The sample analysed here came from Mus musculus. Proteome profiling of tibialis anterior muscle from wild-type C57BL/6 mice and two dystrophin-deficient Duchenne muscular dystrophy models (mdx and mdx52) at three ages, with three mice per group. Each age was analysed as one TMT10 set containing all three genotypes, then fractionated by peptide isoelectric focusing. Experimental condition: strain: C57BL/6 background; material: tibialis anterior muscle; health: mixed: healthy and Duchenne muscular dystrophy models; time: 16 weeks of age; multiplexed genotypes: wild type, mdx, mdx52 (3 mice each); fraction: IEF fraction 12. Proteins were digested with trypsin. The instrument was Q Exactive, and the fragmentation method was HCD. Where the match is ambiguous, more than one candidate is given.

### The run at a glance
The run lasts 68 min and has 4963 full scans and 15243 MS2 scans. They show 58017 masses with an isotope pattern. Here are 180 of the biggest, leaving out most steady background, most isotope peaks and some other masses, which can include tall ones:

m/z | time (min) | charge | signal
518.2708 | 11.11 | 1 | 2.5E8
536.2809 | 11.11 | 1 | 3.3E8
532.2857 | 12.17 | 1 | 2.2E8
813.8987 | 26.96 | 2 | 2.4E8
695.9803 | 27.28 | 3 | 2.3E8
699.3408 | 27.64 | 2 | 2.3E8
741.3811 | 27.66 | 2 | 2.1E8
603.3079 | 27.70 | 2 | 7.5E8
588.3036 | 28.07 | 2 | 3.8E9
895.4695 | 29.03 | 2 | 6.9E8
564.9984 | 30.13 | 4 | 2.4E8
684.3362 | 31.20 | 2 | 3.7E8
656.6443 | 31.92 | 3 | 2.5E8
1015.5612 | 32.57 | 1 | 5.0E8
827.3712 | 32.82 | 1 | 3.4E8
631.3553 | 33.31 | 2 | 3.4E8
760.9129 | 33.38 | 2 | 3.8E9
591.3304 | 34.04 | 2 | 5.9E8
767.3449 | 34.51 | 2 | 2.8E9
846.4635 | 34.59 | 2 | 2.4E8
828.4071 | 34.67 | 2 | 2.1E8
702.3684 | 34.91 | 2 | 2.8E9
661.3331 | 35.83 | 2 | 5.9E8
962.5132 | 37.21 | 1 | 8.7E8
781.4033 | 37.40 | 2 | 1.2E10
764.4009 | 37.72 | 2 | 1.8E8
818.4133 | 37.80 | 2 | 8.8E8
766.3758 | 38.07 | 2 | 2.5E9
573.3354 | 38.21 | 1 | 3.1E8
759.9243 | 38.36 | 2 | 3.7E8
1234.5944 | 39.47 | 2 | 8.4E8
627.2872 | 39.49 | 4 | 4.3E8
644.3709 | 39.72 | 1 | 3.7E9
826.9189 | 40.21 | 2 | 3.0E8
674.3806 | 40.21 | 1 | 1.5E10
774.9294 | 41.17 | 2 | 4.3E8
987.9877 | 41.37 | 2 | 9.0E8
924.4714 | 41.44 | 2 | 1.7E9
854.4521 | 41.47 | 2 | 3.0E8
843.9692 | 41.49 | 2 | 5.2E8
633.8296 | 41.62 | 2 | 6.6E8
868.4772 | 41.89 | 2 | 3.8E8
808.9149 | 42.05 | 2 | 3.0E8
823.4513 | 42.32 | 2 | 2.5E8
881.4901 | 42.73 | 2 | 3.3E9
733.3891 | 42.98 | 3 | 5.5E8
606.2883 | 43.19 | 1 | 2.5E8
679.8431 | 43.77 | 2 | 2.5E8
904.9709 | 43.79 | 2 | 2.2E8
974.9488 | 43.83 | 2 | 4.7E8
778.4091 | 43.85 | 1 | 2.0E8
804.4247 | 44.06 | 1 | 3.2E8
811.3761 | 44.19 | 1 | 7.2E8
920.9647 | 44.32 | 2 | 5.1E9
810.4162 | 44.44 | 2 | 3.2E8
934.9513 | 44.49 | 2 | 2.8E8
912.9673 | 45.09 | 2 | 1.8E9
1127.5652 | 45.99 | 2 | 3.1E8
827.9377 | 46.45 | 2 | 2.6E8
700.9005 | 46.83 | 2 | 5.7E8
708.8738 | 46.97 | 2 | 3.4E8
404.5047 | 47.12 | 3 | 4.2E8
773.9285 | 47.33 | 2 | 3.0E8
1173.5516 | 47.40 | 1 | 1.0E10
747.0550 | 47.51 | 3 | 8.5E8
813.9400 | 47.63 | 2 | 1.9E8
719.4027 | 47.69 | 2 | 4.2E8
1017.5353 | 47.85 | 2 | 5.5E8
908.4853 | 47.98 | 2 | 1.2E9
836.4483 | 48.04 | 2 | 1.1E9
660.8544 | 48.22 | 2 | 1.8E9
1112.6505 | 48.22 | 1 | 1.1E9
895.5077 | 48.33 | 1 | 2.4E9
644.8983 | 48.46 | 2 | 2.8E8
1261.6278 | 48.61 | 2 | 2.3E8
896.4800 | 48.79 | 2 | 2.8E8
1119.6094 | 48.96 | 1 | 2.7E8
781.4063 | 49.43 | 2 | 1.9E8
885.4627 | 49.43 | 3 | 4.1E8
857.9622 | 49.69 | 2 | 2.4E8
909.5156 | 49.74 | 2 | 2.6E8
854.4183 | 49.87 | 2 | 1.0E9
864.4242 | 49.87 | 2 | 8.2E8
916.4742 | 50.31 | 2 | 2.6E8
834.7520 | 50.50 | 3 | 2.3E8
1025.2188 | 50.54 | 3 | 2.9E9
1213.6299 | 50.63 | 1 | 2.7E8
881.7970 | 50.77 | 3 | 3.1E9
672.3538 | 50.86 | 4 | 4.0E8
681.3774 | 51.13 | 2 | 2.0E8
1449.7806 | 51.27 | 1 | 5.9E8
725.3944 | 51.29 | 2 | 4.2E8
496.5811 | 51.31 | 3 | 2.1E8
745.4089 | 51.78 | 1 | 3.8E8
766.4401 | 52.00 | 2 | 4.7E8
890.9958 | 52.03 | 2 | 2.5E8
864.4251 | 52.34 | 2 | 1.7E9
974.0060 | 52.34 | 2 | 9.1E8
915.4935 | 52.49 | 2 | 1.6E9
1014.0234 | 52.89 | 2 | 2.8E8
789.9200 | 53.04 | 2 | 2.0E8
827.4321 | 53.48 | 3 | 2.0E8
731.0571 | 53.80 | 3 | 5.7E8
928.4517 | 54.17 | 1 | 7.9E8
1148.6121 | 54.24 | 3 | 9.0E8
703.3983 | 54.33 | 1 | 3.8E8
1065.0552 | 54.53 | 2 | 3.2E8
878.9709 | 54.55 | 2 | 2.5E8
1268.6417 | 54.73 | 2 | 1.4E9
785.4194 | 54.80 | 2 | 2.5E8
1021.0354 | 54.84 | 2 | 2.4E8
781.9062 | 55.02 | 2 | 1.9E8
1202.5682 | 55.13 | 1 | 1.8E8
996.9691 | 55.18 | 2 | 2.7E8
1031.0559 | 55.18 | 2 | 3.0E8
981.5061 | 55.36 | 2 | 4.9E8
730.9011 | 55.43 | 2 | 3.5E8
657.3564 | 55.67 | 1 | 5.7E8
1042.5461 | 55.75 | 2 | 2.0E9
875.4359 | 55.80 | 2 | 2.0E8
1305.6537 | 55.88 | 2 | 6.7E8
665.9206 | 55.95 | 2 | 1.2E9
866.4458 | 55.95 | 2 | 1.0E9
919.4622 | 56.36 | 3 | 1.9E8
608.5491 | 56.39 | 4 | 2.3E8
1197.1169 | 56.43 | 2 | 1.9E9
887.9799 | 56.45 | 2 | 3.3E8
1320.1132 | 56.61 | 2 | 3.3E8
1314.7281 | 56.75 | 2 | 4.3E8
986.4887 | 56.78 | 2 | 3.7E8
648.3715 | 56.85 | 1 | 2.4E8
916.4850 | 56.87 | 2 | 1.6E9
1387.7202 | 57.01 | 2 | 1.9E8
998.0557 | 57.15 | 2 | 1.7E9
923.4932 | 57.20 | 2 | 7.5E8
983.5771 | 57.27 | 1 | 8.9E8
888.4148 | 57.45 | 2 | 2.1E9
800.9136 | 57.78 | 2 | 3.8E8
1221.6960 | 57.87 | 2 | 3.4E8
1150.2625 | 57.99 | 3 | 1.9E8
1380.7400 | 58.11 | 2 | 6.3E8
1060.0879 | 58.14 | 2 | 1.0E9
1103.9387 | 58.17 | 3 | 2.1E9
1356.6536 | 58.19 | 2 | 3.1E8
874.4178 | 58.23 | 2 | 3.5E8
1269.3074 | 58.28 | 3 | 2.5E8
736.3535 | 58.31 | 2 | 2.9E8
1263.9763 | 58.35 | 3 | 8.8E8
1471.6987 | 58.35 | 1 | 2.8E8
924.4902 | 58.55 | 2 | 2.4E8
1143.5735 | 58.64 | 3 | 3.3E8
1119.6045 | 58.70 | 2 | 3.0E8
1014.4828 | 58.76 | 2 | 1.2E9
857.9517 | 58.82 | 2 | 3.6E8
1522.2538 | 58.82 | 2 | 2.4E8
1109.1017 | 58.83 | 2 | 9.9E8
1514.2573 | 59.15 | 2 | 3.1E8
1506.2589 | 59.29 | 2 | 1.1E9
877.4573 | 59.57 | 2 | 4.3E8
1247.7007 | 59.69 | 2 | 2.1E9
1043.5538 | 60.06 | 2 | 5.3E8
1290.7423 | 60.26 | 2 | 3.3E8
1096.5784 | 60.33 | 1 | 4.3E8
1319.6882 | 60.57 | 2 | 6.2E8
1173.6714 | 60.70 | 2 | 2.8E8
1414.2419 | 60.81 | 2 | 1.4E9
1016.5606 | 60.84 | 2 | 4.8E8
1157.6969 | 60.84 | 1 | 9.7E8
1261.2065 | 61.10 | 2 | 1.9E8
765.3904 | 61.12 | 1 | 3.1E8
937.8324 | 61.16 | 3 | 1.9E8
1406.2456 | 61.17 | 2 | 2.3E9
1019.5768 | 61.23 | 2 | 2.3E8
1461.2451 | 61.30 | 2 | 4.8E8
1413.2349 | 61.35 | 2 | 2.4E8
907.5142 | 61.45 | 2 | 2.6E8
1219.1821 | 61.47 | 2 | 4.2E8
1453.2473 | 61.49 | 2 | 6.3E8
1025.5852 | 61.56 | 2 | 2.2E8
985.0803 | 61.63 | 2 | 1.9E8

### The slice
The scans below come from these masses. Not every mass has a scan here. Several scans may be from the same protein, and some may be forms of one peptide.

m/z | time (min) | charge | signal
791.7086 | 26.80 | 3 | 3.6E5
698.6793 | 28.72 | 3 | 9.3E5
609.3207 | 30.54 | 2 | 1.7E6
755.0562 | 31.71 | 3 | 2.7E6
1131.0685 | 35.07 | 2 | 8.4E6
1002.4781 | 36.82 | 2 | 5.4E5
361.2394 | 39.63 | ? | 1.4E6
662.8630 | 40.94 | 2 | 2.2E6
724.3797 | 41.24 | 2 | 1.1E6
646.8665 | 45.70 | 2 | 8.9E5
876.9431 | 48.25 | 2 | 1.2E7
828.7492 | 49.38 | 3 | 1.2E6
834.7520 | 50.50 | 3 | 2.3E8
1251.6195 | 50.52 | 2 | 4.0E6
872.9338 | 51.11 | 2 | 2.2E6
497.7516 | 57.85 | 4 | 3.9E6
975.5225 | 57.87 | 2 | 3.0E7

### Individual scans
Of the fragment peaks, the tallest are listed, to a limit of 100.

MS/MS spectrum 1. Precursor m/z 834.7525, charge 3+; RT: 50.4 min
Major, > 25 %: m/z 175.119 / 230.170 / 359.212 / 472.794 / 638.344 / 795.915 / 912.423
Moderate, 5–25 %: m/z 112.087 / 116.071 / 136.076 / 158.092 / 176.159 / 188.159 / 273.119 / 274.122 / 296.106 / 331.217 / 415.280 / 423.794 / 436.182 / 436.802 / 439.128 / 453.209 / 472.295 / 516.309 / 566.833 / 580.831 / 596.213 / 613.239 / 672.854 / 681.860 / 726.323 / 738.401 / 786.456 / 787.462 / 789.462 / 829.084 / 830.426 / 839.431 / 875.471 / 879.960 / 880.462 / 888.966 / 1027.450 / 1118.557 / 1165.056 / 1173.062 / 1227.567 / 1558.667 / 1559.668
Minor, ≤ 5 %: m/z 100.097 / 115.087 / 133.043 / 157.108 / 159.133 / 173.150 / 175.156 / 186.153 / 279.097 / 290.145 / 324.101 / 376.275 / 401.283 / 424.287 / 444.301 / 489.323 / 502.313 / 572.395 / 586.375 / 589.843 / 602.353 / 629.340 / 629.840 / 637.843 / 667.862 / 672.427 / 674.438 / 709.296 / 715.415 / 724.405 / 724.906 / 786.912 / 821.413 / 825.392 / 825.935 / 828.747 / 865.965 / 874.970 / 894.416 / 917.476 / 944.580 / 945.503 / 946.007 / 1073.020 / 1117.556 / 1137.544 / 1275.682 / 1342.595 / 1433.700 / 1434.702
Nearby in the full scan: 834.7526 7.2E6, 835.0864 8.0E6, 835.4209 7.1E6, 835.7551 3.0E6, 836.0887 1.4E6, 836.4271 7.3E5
Rank 1: [TMT6plex]-ELK[TMT6plex]DSEDSLDSVLC[Carbamidomethyl]YDR (prob. 0.99)
Peak assignments: R-NH3 immonium 112.087; C(cam) immonium 133.043; Y immonium 136.076; y1-H2O+ 157.108; y1-NH3+ 158.092; y1+ 175.119; cleaved tag 230.170; y2-NH3+ 273.119; internal LC[Carbamidomethyl] 274.122; internal YD 279.097; y2+ 290.145; internal C[Carbamidomethyl]Y-CO 296.106; internal C[Carbamidomethyl]Y 324.101; a1+ 331.217; b1+ 359.212; b3++ 415.280; y3-NH3+ 436.182; internal C[Carbamidomethyl]YD 439.128; a2+ 444.301; y3+ 453.209; b2+ 472.295; b4++ 472.794; b5++ 516.309; b6++ 580.831; internal LK[TMT6plex]D 586.375; y4-NH3+ 596.213; y4+ 613.239; b7-H2O++ 629.340; b7-H2O++ iso1 629.840; b7++ 638.344; b8-H2O++ 672.854; b8++ 681.860; y5-NH3+ 709.296; y5+ 726.323; b9++ 738.401; b10-H2O++ 786.912; b10++ 795.915; y6+ 825.392; parent-H2O+++ 828.747; parent-NH3+++ 829.084; b11-H2O++ 830.426; b11++ 839.431; b12-H2O++ 879.960; b12-H2O++ iso1 880.462; b12++ 888.966; y7-H2O+ 894.416; y7+ 912.423; b4+ 944.580; b13++ 945.503; b13++ iso1 946.007; y8+ 1027.450; y10+ 1227.567; b7+ 1275.682; y11+ 1342.595; y13+ 1558.667; y13+ iso1 1559.668

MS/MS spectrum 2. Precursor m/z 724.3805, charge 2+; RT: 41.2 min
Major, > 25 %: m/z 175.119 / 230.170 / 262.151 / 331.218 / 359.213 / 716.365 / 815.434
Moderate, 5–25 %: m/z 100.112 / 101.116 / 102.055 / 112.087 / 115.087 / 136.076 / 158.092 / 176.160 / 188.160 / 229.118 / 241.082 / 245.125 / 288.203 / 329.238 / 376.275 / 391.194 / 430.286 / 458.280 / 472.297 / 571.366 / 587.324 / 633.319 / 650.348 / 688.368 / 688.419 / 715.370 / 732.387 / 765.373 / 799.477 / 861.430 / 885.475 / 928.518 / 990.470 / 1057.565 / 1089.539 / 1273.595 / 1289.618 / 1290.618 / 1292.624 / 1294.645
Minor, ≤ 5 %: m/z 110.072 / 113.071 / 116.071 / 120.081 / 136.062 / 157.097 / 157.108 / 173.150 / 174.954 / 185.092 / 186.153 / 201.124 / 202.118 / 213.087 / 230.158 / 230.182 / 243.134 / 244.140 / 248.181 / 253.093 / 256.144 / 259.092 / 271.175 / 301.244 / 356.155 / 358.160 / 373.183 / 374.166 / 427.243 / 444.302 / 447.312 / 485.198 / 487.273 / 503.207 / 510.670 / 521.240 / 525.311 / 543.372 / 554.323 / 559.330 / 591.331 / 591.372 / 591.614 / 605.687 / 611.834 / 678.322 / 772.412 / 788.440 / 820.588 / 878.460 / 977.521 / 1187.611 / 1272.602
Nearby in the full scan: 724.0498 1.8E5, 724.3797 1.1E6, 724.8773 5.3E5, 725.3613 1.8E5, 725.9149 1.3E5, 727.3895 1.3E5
Rank 1: [TMT6plex]-EVEEVIEESR (prob. 0.99)
Peak assignments: E immonium 102.055; R-NH3 immonium 112.087; y1-H2O+ 157.108; y1-NH3+ 158.092; y1+ 175.119; internal VE-CO 201.124; internal VE 229.118; cleaved tag 230.170; internal EE-H2O 241.082; internal IE 243.134; y2-H2O+ 244.140; y2-NH3+ 245.125; internal EE 259.092; y2+ 262.151; a1+ 331.218; internal VEE 358.160; b1+ 359.213; y3-H2O+ 373.183; y3-NH3+ 374.166; y3+ 391.194; a2+ 430.286; b2+ 458.280; y4-NH3+ 503.207; a3+ 559.330; b3+ 587.324; y5+ 633.319; a4+ 688.368; parent-H2O++ 715.370; b4+ 716.365; y6+ 732.387; b5+ 815.434; y7+ 861.430; b6+ 928.518; y8+ 990.470; b7+ 1057.565; y9+ 1089.539

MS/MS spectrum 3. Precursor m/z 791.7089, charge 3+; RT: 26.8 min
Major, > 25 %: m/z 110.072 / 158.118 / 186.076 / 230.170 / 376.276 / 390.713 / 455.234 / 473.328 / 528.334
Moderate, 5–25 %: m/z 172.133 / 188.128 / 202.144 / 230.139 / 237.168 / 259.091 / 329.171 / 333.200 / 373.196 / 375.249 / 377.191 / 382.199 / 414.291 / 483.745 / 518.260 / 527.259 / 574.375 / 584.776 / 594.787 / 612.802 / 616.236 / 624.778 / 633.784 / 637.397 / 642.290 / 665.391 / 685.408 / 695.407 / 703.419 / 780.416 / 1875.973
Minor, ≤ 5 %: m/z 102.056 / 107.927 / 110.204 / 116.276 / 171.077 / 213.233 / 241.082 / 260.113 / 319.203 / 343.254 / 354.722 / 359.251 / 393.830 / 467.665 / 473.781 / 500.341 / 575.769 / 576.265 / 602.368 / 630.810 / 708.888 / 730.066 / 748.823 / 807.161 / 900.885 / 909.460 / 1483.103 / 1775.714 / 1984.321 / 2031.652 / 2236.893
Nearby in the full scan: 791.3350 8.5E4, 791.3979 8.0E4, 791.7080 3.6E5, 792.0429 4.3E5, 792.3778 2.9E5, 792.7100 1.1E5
Rank 1: [TMT6plex]-LANHDEGSDDEEEETPK[TMT6plex] (prob. 0.99)
Peak assignments: E immonium 102.056; H immonium 110.072; cleaved tag 230.170; y2++ 237.168; internal EE-H2O 241.082; internal EE 259.091; b4++ 333.200; b1+ 343.254; y1-NH3+ 359.251; y1+ 376.276; b5-NH3++ 382.199; b5++ 390.713; b2+ 414.291; b6++ 455.234; y2+ 473.328; b7++ 483.745; a3+ 500.341; b8-H2O++ 518.260; b8++ 527.259; b3+ 528.334; y3+ 574.375; b9-H2O++ 575.769; b9-NH3++ 576.265; b9++ 584.776; a4+ 637.397; b10++ 642.290; b4+ 665.391; y4-H2O+ 685.408; y4+ 703.419; b5+ 780.416; b6+ 909.460

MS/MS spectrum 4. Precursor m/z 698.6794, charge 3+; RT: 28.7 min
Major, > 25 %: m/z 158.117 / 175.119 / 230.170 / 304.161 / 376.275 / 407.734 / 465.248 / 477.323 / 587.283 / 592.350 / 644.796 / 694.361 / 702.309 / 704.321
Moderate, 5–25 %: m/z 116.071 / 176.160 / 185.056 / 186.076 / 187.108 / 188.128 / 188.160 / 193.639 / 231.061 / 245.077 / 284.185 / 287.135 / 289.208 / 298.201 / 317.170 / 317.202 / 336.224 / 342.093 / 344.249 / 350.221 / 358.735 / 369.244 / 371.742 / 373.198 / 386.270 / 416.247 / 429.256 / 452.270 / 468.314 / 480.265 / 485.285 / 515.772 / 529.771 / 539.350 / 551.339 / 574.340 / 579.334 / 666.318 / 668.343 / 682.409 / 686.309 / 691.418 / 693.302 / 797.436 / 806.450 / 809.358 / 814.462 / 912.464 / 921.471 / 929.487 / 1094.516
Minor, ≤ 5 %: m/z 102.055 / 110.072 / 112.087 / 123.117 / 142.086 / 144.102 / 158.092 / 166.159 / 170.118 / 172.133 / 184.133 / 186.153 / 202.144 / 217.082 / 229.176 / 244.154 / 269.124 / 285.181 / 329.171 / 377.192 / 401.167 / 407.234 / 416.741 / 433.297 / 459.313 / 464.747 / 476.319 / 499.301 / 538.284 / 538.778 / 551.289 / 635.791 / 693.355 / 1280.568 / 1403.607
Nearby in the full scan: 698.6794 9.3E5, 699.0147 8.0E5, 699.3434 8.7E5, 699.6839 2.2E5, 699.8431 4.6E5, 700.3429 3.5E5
Rank 1: [TMT6plex]-RVAE[Methyl]DDEDDDVDTK[TMT6plex] (prob. 0.90)
Peak assignments: E immonium 102.055; R-NH3 immonium 112.087; b1++ 193.639; internal DT 217.082; cleaved tag 230.170; internal DD 231.061; internal DE 245.077; b4++ 350.221; y1+ 376.275; b1+ 386.270; b5++ 407.734; y2-H2O+ 459.313; b6++ 465.248; b2-NH3+ 468.314; y2+ 477.323; b7++ 529.771; b3-NH3+ 539.350; y3-H2O+ 574.340; b8++ 587.283; y3+ 592.350; b9-H2O++ 635.791; b9++ 644.796; b4-NH3+ 682.409; y4+ 691.418; b10-H2O++ 693.302; b10++ 702.309; b5-NH3+ 797.436; y5+ 806.450; b12++ 809.358; b5+ 814.462; b6-NH3+ 912.464; y6+ 921.471; b6+ 929.487; y9+ 1280.568; b10+ 1403.607

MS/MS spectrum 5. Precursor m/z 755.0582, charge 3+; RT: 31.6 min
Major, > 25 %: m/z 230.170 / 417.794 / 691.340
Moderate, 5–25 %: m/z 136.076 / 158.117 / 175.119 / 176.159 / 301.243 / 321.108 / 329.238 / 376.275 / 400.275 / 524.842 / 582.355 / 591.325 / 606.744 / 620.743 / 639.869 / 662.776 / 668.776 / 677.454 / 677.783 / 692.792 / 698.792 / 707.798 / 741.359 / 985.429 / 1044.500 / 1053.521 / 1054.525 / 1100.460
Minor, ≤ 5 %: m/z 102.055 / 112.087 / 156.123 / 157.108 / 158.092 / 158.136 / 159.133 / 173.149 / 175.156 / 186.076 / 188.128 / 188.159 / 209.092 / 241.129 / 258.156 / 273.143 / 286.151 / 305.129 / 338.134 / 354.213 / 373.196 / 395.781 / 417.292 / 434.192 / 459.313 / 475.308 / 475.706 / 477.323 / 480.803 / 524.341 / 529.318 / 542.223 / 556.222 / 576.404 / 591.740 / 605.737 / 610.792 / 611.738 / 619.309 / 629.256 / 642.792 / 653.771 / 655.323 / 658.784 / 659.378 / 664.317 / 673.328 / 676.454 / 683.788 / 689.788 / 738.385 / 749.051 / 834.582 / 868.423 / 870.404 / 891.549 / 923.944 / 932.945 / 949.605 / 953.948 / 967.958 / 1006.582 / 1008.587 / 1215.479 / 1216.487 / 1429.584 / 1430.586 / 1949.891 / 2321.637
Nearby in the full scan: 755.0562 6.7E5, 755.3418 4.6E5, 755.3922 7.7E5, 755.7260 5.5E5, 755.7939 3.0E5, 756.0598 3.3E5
Rank 1: [TMT6plex]-VAED[Dehydrated]DEDDDVDTK[TMT6plex]K[TMT6plex] (prob. 0.45) or [TMT6plex]-VAEDD[Dehydrated]EDDDVDTK[TMT6plex]K[TMT6plex] (prob. 0.45)
Peak assignments under the best match: E immonium 102.055; cleaved tag 230.170; a1+ 301.243; b1+ 329.238; y1+ 376.275; b2+ 400.275; y3++ 417.794; y4++ 475.308; y5++ 524.842; b3+ 529.318; y6++ 582.355; y7++ 639.869; b5+ 741.359; parent-H2O+++ 749.051; y3+ 834.582; b6+ 870.404; y4+ 949.605; y13++ 967.958; b7+ 985.429; b8+ 1100.460; b9+ 1215.479; b9+ iso1 1216.487; b11+ 1429.584; b11+ iso1 1430.586

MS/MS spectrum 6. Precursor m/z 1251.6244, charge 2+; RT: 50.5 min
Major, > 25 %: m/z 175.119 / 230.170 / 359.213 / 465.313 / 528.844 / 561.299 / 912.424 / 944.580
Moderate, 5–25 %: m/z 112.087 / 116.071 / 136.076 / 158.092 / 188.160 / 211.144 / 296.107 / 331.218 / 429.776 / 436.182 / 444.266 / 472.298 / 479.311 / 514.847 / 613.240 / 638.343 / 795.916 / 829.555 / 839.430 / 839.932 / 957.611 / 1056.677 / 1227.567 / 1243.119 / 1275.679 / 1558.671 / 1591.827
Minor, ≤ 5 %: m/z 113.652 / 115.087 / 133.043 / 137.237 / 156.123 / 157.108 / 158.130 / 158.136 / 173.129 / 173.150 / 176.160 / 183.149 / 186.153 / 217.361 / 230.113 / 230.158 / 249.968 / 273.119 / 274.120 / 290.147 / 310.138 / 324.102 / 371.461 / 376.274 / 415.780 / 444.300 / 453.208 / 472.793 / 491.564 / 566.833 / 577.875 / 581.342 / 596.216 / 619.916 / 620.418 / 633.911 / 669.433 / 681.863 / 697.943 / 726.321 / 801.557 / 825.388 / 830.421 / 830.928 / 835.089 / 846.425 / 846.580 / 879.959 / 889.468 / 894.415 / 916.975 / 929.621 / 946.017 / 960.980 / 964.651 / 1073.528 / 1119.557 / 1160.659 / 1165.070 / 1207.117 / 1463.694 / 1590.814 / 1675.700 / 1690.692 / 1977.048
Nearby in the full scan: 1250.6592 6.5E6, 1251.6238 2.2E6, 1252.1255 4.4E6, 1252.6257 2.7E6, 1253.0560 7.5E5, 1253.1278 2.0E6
The same neutral mass as scan 1, in a different charge state and at about the same time. Recurring here: scan 1's y2+, y3+, y4+, y5+, y6+, y7+, y10+ and y13+.
Rank 1: [TMT6plex]-ELK[TMT6plex]DSEDSLDSVLC[Carbamidomethyl]YDR (prob. 0.99)
Peak assignments: R-NH3 immonium 112.087; C(cam) immonium 133.043; Y immonium 136.076; y1-H2O+ 157.108; y1-NH3+ 158.092; y1+ 175.119; cleaved tag 230.170; y2-NH3+ 273.119; internal LC[Carbamidomethyl] 274.120; y2+ 290.147; internal C[Carbamidomethyl]Y-CO 296.107; internal C[Carbamidomethyl]Y 324.102; a1+ 331.218; b1+ 359.213; y3-NH3+ 436.182; a2+ 444.300; y3+ 453.208; b2+ 472.298; y4-NH3+ 596.216; y4+ 613.240; b8++ 681.863; y5+ 726.321; b10++ 795.916; a3+ 801.557; y6+ 825.388; b3+ 829.555; b11-H2O++ 830.421; b11-NH3++ 830.928; b11++ 839.430; b11++ iso1 839.932; b12-H2O++ 879.959; y7-H2O+ 894.415; y7+ 912.424; b4+ 944.580; b6+ 1160.659; y10+ 1227.567; parent-NH3++ 1243.119; b7+ 1275.679; y13+ 1558.671; b10+ 1590.814

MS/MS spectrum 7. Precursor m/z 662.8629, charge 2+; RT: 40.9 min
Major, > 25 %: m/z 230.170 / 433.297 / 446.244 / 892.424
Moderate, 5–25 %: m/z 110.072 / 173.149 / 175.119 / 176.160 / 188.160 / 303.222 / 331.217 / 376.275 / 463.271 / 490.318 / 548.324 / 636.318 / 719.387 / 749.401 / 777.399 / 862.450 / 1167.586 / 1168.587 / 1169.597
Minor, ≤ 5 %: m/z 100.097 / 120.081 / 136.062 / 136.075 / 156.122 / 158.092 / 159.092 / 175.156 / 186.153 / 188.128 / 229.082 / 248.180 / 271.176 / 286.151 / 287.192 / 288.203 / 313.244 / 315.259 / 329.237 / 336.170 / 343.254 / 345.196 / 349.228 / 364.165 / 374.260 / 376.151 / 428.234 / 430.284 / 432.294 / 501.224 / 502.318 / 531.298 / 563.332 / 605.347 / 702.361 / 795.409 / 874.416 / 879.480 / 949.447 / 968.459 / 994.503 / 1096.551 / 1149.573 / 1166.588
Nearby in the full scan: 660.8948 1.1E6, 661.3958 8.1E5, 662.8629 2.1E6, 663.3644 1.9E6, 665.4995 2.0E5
Rank 1: [TMT6plex]-TDW[Dioxidation]LDGK[TMT6plex] (prob. 0.90)
Peak assignments: W immonium 159.092; cleaved tag 230.170; a1+ 303.222; b1+ 331.217; y1+ 376.275; b2-H2O+ 428.234; y2+ 433.297; b2+ 446.244; y3-NH3+ 531.298; y3+ 548.324; a3+ 636.318; a4+ 749.401; b4+ 777.399; y5-NH3+ 862.450; b5-H2O+ 874.416; y5+ 879.480; b5+ 892.424; b6+ 949.447; y6+ 994.503

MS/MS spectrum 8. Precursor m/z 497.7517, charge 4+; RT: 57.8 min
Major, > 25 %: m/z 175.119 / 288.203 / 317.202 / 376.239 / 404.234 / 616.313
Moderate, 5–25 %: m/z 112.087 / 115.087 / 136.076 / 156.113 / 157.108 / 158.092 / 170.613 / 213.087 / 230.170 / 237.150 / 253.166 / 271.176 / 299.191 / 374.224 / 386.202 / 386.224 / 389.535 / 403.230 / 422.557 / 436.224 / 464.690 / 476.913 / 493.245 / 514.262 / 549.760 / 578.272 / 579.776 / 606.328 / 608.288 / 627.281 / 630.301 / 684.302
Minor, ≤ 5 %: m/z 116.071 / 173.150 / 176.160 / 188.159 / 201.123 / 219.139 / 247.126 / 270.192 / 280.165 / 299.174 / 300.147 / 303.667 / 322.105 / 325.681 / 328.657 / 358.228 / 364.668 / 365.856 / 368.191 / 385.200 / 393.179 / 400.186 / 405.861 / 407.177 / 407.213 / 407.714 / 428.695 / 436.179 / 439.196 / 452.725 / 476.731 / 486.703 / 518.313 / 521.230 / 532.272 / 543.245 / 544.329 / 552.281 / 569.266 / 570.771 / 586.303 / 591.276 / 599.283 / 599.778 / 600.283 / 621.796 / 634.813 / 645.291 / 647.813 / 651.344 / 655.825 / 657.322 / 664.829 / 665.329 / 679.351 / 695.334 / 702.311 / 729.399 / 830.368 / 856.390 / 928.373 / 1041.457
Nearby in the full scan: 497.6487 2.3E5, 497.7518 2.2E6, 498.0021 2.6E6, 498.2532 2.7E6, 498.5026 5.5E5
Rank 1: unidentified

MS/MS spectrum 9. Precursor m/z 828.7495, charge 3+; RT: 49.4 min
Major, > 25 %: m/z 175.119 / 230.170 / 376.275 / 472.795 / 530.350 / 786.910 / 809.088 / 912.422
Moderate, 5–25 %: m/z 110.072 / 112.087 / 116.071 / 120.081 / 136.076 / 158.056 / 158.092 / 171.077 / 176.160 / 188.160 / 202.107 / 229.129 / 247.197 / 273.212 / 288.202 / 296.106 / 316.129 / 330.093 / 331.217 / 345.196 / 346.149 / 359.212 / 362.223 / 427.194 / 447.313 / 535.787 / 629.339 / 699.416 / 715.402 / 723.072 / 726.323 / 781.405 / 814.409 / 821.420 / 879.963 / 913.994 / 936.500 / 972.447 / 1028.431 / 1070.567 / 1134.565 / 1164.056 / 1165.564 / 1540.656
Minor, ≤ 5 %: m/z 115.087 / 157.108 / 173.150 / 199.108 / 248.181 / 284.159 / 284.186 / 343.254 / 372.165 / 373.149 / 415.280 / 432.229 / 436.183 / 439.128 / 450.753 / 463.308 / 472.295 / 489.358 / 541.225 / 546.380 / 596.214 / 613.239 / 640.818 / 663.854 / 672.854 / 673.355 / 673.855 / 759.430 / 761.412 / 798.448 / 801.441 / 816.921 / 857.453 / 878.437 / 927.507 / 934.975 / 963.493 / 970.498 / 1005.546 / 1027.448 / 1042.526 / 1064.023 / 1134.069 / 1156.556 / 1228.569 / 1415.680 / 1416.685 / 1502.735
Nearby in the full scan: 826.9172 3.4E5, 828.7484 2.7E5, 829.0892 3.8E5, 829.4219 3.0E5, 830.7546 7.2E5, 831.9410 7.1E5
Against scan 6, this peptide measures about 18.01 Da lighter. The peaks in common include that scan's b1+, b2+, y1+, y4+, y5+ and y7+. Shifted by that mass, divided by the ion's charge: scan 6's b8++ to 672.854, b10++ to 786.910, y13+ to 1540.656.
Rank 1: [TMT6plex]-ELK[TMT6plex]DSED[Dehydrated]SLDSVLC[Carbamidomethyl]YDR (prob. 0.60) or [TMT6plex]-ELK[TMT6plex]DS[Dehydrated]EDSLDSVLC[Carbamidomethyl]YDR (prob. 0.20) or [TMT6plex]-ELK[TMT6plex]DSE[Dehydrated]DSLDSVLC[Carbamidomethyl]YDR (prob. 0.10)
Peak assignments under the best match: R-NH3 immonium 112.087; Y immonium 136.076; y1-H2O+ 157.108; y1-NH3+ 158.092; y1+ 175.119; cleaved tag 230.170; a1+ 331.217; b1+ 359.212; b3++ 415.280; y3-NH3+ 436.183; internal C[Carbamidomethyl]YD 439.128; b2+ 472.295; b4++ 472.795; y4-NH3+ 596.214; y4+ 613.239; b7++ 629.339; b8-H2O++ 663.854; b8++ 672.854; b8++ iso1 673.355; b8++ iso2 673.855; y5+ 726.323; b10++ 786.910; b11-H2O++ 821.420; b12++ 879.963; y7+ 912.422; b13++ 936.500; y8+ 1027.448; y13+ 1540.656

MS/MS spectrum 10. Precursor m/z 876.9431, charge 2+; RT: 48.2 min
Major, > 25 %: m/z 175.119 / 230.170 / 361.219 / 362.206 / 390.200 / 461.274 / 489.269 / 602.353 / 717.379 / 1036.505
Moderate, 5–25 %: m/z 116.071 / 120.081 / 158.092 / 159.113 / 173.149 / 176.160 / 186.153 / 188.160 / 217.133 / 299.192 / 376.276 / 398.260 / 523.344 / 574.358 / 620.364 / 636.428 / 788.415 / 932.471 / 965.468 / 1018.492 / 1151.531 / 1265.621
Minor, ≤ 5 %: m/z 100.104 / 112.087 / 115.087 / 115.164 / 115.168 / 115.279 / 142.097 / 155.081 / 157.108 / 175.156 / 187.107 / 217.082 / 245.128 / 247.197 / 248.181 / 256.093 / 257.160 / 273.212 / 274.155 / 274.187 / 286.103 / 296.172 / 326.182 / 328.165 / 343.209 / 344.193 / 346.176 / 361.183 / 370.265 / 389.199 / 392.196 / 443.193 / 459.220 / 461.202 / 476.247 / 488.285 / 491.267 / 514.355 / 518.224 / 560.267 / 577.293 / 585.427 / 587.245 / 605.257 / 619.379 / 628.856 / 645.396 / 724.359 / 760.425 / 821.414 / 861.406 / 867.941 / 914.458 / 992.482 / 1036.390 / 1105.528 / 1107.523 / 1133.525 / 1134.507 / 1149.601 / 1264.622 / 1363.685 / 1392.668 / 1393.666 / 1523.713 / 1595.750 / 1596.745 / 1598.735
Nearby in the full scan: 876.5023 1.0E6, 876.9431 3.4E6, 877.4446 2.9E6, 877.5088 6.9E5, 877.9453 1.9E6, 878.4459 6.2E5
Rank 1: [TMT6plex]-C[Carbamidomethyl]VIN[Deamidated]ASGPFTDSVR (prob. 0.99)
Peak assignments: R-NH3 immonium 112.087; F immonium 120.081; internal GP 155.081; y1-H2O+ 157.108; y1-NH3+ 158.092; internal SV-CO 159.113; y1+ 175.119; internal SV 187.107; internal TD 217.082; internal PF-CO 217.133; cleaved tag 230.170; internal PF 245.128; y2-NH3+ 257.160; y2+ 274.187; internal PFT-H2O 328.165; y3-H2O+ 343.209; y3-NH3+ 344.193; internal PFT 346.176; y3+ 361.219; a1+ 362.206; b1+ 390.200; y4-NH3+ 459.220; internal PFTD 461.202; a2+ 461.274; y4+ 476.247; b2+ 489.269; y5-NH3+ 560.267; a3+ 574.358; y5+ 577.293; b3+ 602.353; b4+ 717.379; y6+ 724.359; a5+ 760.425; b5+ 788.415; y7+ 821.414; y8-NH3+ 861.406; parent-H2O++ 867.941; b7-H2O+ 914.458; b7+ 932.471; y9+ 965.468; y10-H2O+ 1018.492; y10+ 1036.505; y11-H2O+ 1133.525; y11-NH3+ 1134.507; y11+ 1151.531; y12+ 1264.622; y12+ iso1 1265.621; y13+ 1363.685; b11+ 1392.668

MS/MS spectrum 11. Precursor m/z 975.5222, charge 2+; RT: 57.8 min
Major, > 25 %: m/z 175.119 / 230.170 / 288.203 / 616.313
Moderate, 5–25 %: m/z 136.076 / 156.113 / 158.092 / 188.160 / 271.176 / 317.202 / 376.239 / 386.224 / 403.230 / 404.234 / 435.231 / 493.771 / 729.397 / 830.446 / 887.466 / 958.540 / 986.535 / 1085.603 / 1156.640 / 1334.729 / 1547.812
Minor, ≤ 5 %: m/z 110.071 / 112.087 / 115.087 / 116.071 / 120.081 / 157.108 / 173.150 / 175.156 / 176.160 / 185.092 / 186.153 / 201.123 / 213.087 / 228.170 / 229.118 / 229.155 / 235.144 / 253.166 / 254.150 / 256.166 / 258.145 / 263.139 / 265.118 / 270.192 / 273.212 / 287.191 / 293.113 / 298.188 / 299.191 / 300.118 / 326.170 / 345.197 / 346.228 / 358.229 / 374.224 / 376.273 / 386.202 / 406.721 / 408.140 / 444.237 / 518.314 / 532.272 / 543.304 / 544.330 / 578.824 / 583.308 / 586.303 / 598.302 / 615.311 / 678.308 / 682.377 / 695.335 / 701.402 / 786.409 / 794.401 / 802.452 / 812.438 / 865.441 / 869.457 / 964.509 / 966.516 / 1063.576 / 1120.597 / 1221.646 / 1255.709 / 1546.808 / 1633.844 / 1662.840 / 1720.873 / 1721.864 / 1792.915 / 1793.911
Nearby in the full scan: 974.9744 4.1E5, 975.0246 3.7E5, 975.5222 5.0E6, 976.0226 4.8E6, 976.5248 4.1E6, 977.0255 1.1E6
Rank 1: [TMT6plex]-SSPDLTGVVAVYEDLR (prob. 0.99)
Peak assignments: R-NH3 immonium 112.087; Y immonium 136.076; y1-H2O+ 157.108; y1-NH3+ 158.092; y1+ 175.119; internal SP 185.092; internal DL-CO 201.123; internal PD 213.087; internal DL 229.118; cleaved tag 230.170; internal VY-CO 235.144; internal GVV 256.166; internal TGV 258.145; internal VY 263.139; internal YE-CO 265.118; y2-H2O+ 270.192; y2-NH3+ 271.176; y2+ 288.203; internal YE 293.113; internal SPD 300.118; b1+ 317.202; internal PDL 326.170; a2+ 376.239; y3-NH3+ 386.202; b2-H2O+ 386.224; y3+ 403.230; b2+ 404.234; internal YED 408.140; y4+ 532.272; internal PDLTGV 583.308; b4-H2O+ 598.302; b4+ 616.313; y5-NH3+ 678.308; y5+ 695.335; a5+ 701.402; b5+ 729.397; y6+ 794.401; a6+ 802.452; b6-H2O+ 812.438; b6+ 830.446; y7+ 865.441; b7-H2O+ 869.457; b7+ 887.466; a8+ 958.540; y8+ 964.509; parent-H2O++ 966.516; b8+ 986.535; y9+ 1063.576; b9+ 1085.603; y10+ 1120.597; b10+ 1156.640; y11+ 1221.646; b11+ 1255.709; y12+ 1334.729; y14+ 1546.808; b13+ 1547.812; y15+ 1633.844; b14+ 1662.840

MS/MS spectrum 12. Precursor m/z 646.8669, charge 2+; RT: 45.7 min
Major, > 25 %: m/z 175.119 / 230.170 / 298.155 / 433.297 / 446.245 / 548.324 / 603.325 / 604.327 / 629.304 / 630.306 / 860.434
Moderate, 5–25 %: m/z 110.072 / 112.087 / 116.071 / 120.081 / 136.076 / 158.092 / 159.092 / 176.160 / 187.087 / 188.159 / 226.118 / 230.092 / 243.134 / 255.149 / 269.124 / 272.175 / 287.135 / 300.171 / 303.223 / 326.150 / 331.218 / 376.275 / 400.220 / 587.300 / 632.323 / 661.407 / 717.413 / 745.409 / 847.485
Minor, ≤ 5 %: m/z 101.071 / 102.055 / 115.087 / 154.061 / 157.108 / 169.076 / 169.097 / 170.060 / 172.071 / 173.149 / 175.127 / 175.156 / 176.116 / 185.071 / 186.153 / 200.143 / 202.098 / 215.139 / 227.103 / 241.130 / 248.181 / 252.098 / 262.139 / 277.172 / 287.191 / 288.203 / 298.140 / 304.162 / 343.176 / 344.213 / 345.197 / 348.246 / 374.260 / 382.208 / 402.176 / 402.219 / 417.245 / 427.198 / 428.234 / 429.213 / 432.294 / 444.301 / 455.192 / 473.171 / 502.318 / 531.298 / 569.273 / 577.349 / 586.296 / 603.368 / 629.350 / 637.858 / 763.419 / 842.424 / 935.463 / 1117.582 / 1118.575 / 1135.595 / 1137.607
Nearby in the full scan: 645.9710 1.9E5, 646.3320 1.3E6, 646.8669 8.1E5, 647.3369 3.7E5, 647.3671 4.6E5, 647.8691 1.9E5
Compared with scan 7, this peptide measures about 31.99 Da lighter. The peaks in common include scan 7's b1+, b2+, y1+, y2+ and y3+. Moved by the same mass: that scan's b4+ to 745.409, b5+ to 860.434, y5+ to 847.485.
Rank 1: [TMT6plex]-TDWLDGK[TMT6plex] (prob. 0.98)
Peak assignments: W immonium 159.092; cleaved tag 230.170; a1+ 303.223; b1+ 331.218; y1+ 376.275; b2-H2O+ 428.234; y2+ 433.297; b2+ 446.245; y3-NH3+ 531.298; y3+ 548.324; a3+ 604.327; b3+ 632.323; parent-H2O++ 637.858; y4+ 661.407; a4+ 717.413; b4+ 745.409; b5-H2O+ 842.424; y5+ 847.485; b5+ 860.434

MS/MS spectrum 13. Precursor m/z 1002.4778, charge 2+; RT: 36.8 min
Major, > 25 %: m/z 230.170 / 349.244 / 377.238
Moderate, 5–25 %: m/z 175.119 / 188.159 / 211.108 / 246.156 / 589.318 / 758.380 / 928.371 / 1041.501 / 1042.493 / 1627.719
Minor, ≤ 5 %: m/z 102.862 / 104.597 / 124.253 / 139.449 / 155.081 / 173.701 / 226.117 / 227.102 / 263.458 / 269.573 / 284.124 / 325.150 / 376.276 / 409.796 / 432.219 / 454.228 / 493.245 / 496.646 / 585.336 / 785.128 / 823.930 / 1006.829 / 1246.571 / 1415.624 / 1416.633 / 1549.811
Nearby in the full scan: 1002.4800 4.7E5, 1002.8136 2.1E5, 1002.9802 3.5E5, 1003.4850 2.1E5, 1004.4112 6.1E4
Rank 1: [TMT6plex]-FPDASSEGPEPTQGEAR (prob. 0.90)
Peak assignments: internal GP 155.081; y1+ 175.119; internal PE 227.102; cleaved tag 230.170; y2+ 246.156; internal PDA 284.124; a1+ 349.244; b1+ 377.238; y4+ 432.219; b3+ 589.318; y7+ 758.380; y10+ 1041.501; b10+ 1246.571; y14+ 1415.624; y14+ iso1 1416.633; y16+ 1627.719

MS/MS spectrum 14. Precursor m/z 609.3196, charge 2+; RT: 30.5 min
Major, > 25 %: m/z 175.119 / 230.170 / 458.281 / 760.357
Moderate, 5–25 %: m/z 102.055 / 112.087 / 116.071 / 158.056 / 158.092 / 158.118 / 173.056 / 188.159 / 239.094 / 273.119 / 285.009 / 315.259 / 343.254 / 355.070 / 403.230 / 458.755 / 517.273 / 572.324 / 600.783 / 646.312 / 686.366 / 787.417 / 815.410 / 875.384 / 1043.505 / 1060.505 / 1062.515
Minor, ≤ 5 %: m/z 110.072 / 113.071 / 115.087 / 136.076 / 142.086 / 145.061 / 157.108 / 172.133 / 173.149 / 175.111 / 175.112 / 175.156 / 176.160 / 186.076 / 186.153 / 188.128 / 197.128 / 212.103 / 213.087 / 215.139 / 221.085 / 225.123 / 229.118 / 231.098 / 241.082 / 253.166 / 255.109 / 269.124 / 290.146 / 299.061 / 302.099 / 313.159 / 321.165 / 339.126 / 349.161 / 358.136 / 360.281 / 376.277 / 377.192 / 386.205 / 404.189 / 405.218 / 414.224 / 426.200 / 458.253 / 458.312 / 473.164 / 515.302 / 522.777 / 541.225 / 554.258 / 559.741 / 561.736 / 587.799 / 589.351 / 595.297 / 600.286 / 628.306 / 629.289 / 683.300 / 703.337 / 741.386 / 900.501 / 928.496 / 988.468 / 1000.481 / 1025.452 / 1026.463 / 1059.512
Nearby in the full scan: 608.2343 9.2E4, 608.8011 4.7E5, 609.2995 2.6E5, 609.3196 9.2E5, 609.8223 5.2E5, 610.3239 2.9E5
Rank 1: [TMT6plex]-IDGGNELDR (prob. 0.99)
Peak assignments: E immonium 102.055; R-NH3 immonium 112.087; internal DG-CO 145.061; y1-H2O+ 157.108; y1-NH3+ 158.092; internal DG 173.056; y1+ 175.119; internal LD 229.118; cleaved tag 230.170; y2-NH3+ 273.119; y2+ 290.146; a1+ 315.259; b1+ 343.254; internal GGNE 358.136; y3-NH3+ 386.205; y3+ 403.230; b2+ 458.281; b3+ 515.302; b4+ 572.324; y5-H2O+ 628.306; y5-NH3+ 629.289; y5+ 646.312; b5+ 686.366; y6+ 703.337; y7+ 760.357; a6+ 787.417; b6+ 815.410; y8+ 875.384; a7+ 900.501; b7+ 928.496

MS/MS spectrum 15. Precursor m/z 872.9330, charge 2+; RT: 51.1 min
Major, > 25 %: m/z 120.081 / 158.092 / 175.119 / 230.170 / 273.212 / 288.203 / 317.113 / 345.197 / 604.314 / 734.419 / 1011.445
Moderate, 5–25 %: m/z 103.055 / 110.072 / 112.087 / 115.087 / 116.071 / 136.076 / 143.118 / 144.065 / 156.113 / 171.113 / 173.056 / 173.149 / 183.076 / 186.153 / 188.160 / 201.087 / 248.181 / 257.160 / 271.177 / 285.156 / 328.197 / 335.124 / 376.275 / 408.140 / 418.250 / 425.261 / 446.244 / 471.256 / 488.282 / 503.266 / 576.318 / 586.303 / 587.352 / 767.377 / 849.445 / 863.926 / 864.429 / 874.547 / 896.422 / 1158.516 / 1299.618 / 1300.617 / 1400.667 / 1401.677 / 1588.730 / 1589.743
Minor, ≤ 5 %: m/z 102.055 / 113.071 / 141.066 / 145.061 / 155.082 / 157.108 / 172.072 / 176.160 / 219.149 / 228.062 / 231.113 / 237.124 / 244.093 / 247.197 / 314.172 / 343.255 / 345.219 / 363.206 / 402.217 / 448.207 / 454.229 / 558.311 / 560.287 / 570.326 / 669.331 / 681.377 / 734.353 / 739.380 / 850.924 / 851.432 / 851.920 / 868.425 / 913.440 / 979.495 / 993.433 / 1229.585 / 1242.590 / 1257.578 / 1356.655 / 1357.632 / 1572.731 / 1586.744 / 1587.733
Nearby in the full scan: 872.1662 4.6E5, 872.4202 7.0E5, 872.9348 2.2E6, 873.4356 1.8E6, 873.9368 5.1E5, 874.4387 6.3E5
Rank 1: [TMT6plex]-DTGTYEDFVE[Methyl]GLR (prob. 0.90)
Peak assignments: E immonium 102.055; R-NH3 immonium 112.087; F immonium 120.081; Y immonium 136.076; internal GL-CO 143.118; y1-H2O+ 157.108; y1-NH3+ 158.092; internal GL 171.113; y1+ 175.119; internal E[Methyl]G-H2O 183.076; internal E[Methyl]G 201.087; cleaved tag 230.170; y2-NH3+ 271.177; y2+ 288.203; internal E[Methyl]GL 314.172; y3-NH3+ 328.197; b1+ 345.197; internal YED 408.140; a2+ 418.250; b2+ 446.244; y4-NH3+ 471.256; y4+ 488.282; b3+ 503.266; y5-NH3+ 570.326; a4+ 576.318; b4-H2O+ 586.303; y5+ 587.352; b4+ 604.314; y6+ 734.419; a5+ 739.380; b5+ 767.377; y7+ 849.445; parent-H2O++ 863.926; parent-H2O++ iso1 864.429; a6+ 868.425; b6+ 896.422; b7-H2O+ 993.433; b7+ 1011.445; b8+ 1158.516; a9+ 1229.585; y10+ 1242.590; b9+ 1257.578; y11+ 1299.618; y11+ iso1 1300.617

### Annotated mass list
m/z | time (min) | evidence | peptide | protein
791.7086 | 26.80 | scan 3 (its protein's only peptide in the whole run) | [TMT6plex]-LANHDEGSDDEEEETPK[TMT6plex] | Cc2d1a (rests on one peptide)
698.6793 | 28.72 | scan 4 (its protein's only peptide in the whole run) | [TMT6plex]-RVAE[Methyl]DDEDDDVDTK[TMT6plex] | Ptma (rests on one peptide)
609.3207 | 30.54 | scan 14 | [TMT6plex]-IDGGNELDR | Lrba
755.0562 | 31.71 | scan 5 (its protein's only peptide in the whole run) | [TMT6plex]-VAED[Dehydrated]DEDDDVDTK[TMT6plex]K[TMT6plex] (site uncertain) | Ptma (rests on one peptide)
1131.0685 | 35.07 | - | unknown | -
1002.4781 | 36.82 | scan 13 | [TMT6plex]-FPDASSEGPEPTQGEAR | Cavin1
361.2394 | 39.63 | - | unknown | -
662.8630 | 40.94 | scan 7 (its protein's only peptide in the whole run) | [TMT6plex]-TDW[Dioxidation]LDGK[TMT6plex] | Ppif (or a close relative) (rests on one peptide)
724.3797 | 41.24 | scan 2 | [TMT6plex]-EVEEVIEESR | Cavin1
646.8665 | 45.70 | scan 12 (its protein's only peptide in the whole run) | [TMT6plex]-TDWLDGK[TMT6plex] | Ppif (or a close relative) (rests on one peptide)
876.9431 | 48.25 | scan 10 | [TMT6plex]-C[Carbamidomethyl]VIN[Deamidated]ASGPFTDSVR | Gpd2
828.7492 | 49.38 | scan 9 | [TMT6plex]-ELK[TMT6plex]DSED[Dehydrated]SLDSVLC[Carbamidomethyl]YDR (site uncertain) | Klhl40
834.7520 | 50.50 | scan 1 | [TMT6plex]-ELK[TMT6plex]DSEDSLDSVLC[Carbamidomethyl]YDR | Klhl40
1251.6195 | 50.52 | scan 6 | [TMT6plex]-ELK[TMT6plex]DSEDSLDSVLC[Carbamidomethyl]YDR | Klhl40
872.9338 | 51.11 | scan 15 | [TMT6plex]-DTGTYEDFVE[Methyl]GLR | Myl3
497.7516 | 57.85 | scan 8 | unknown | -
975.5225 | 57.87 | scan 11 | [TMT6plex]-SSPDLTGVVAVYEDLR | Tom1

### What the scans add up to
- Scans 2 and 13: 2 peptides of Caveolae-associated protein 1 (Cavin1, O54724). These scans cover residues 16-32 and 210-219 of its 392 residues.
- Scans 4 and 5: 2 peptides of Prothymosin alpha (Ptma, P26350). These scans cover residues 90-104 of its 111 residues.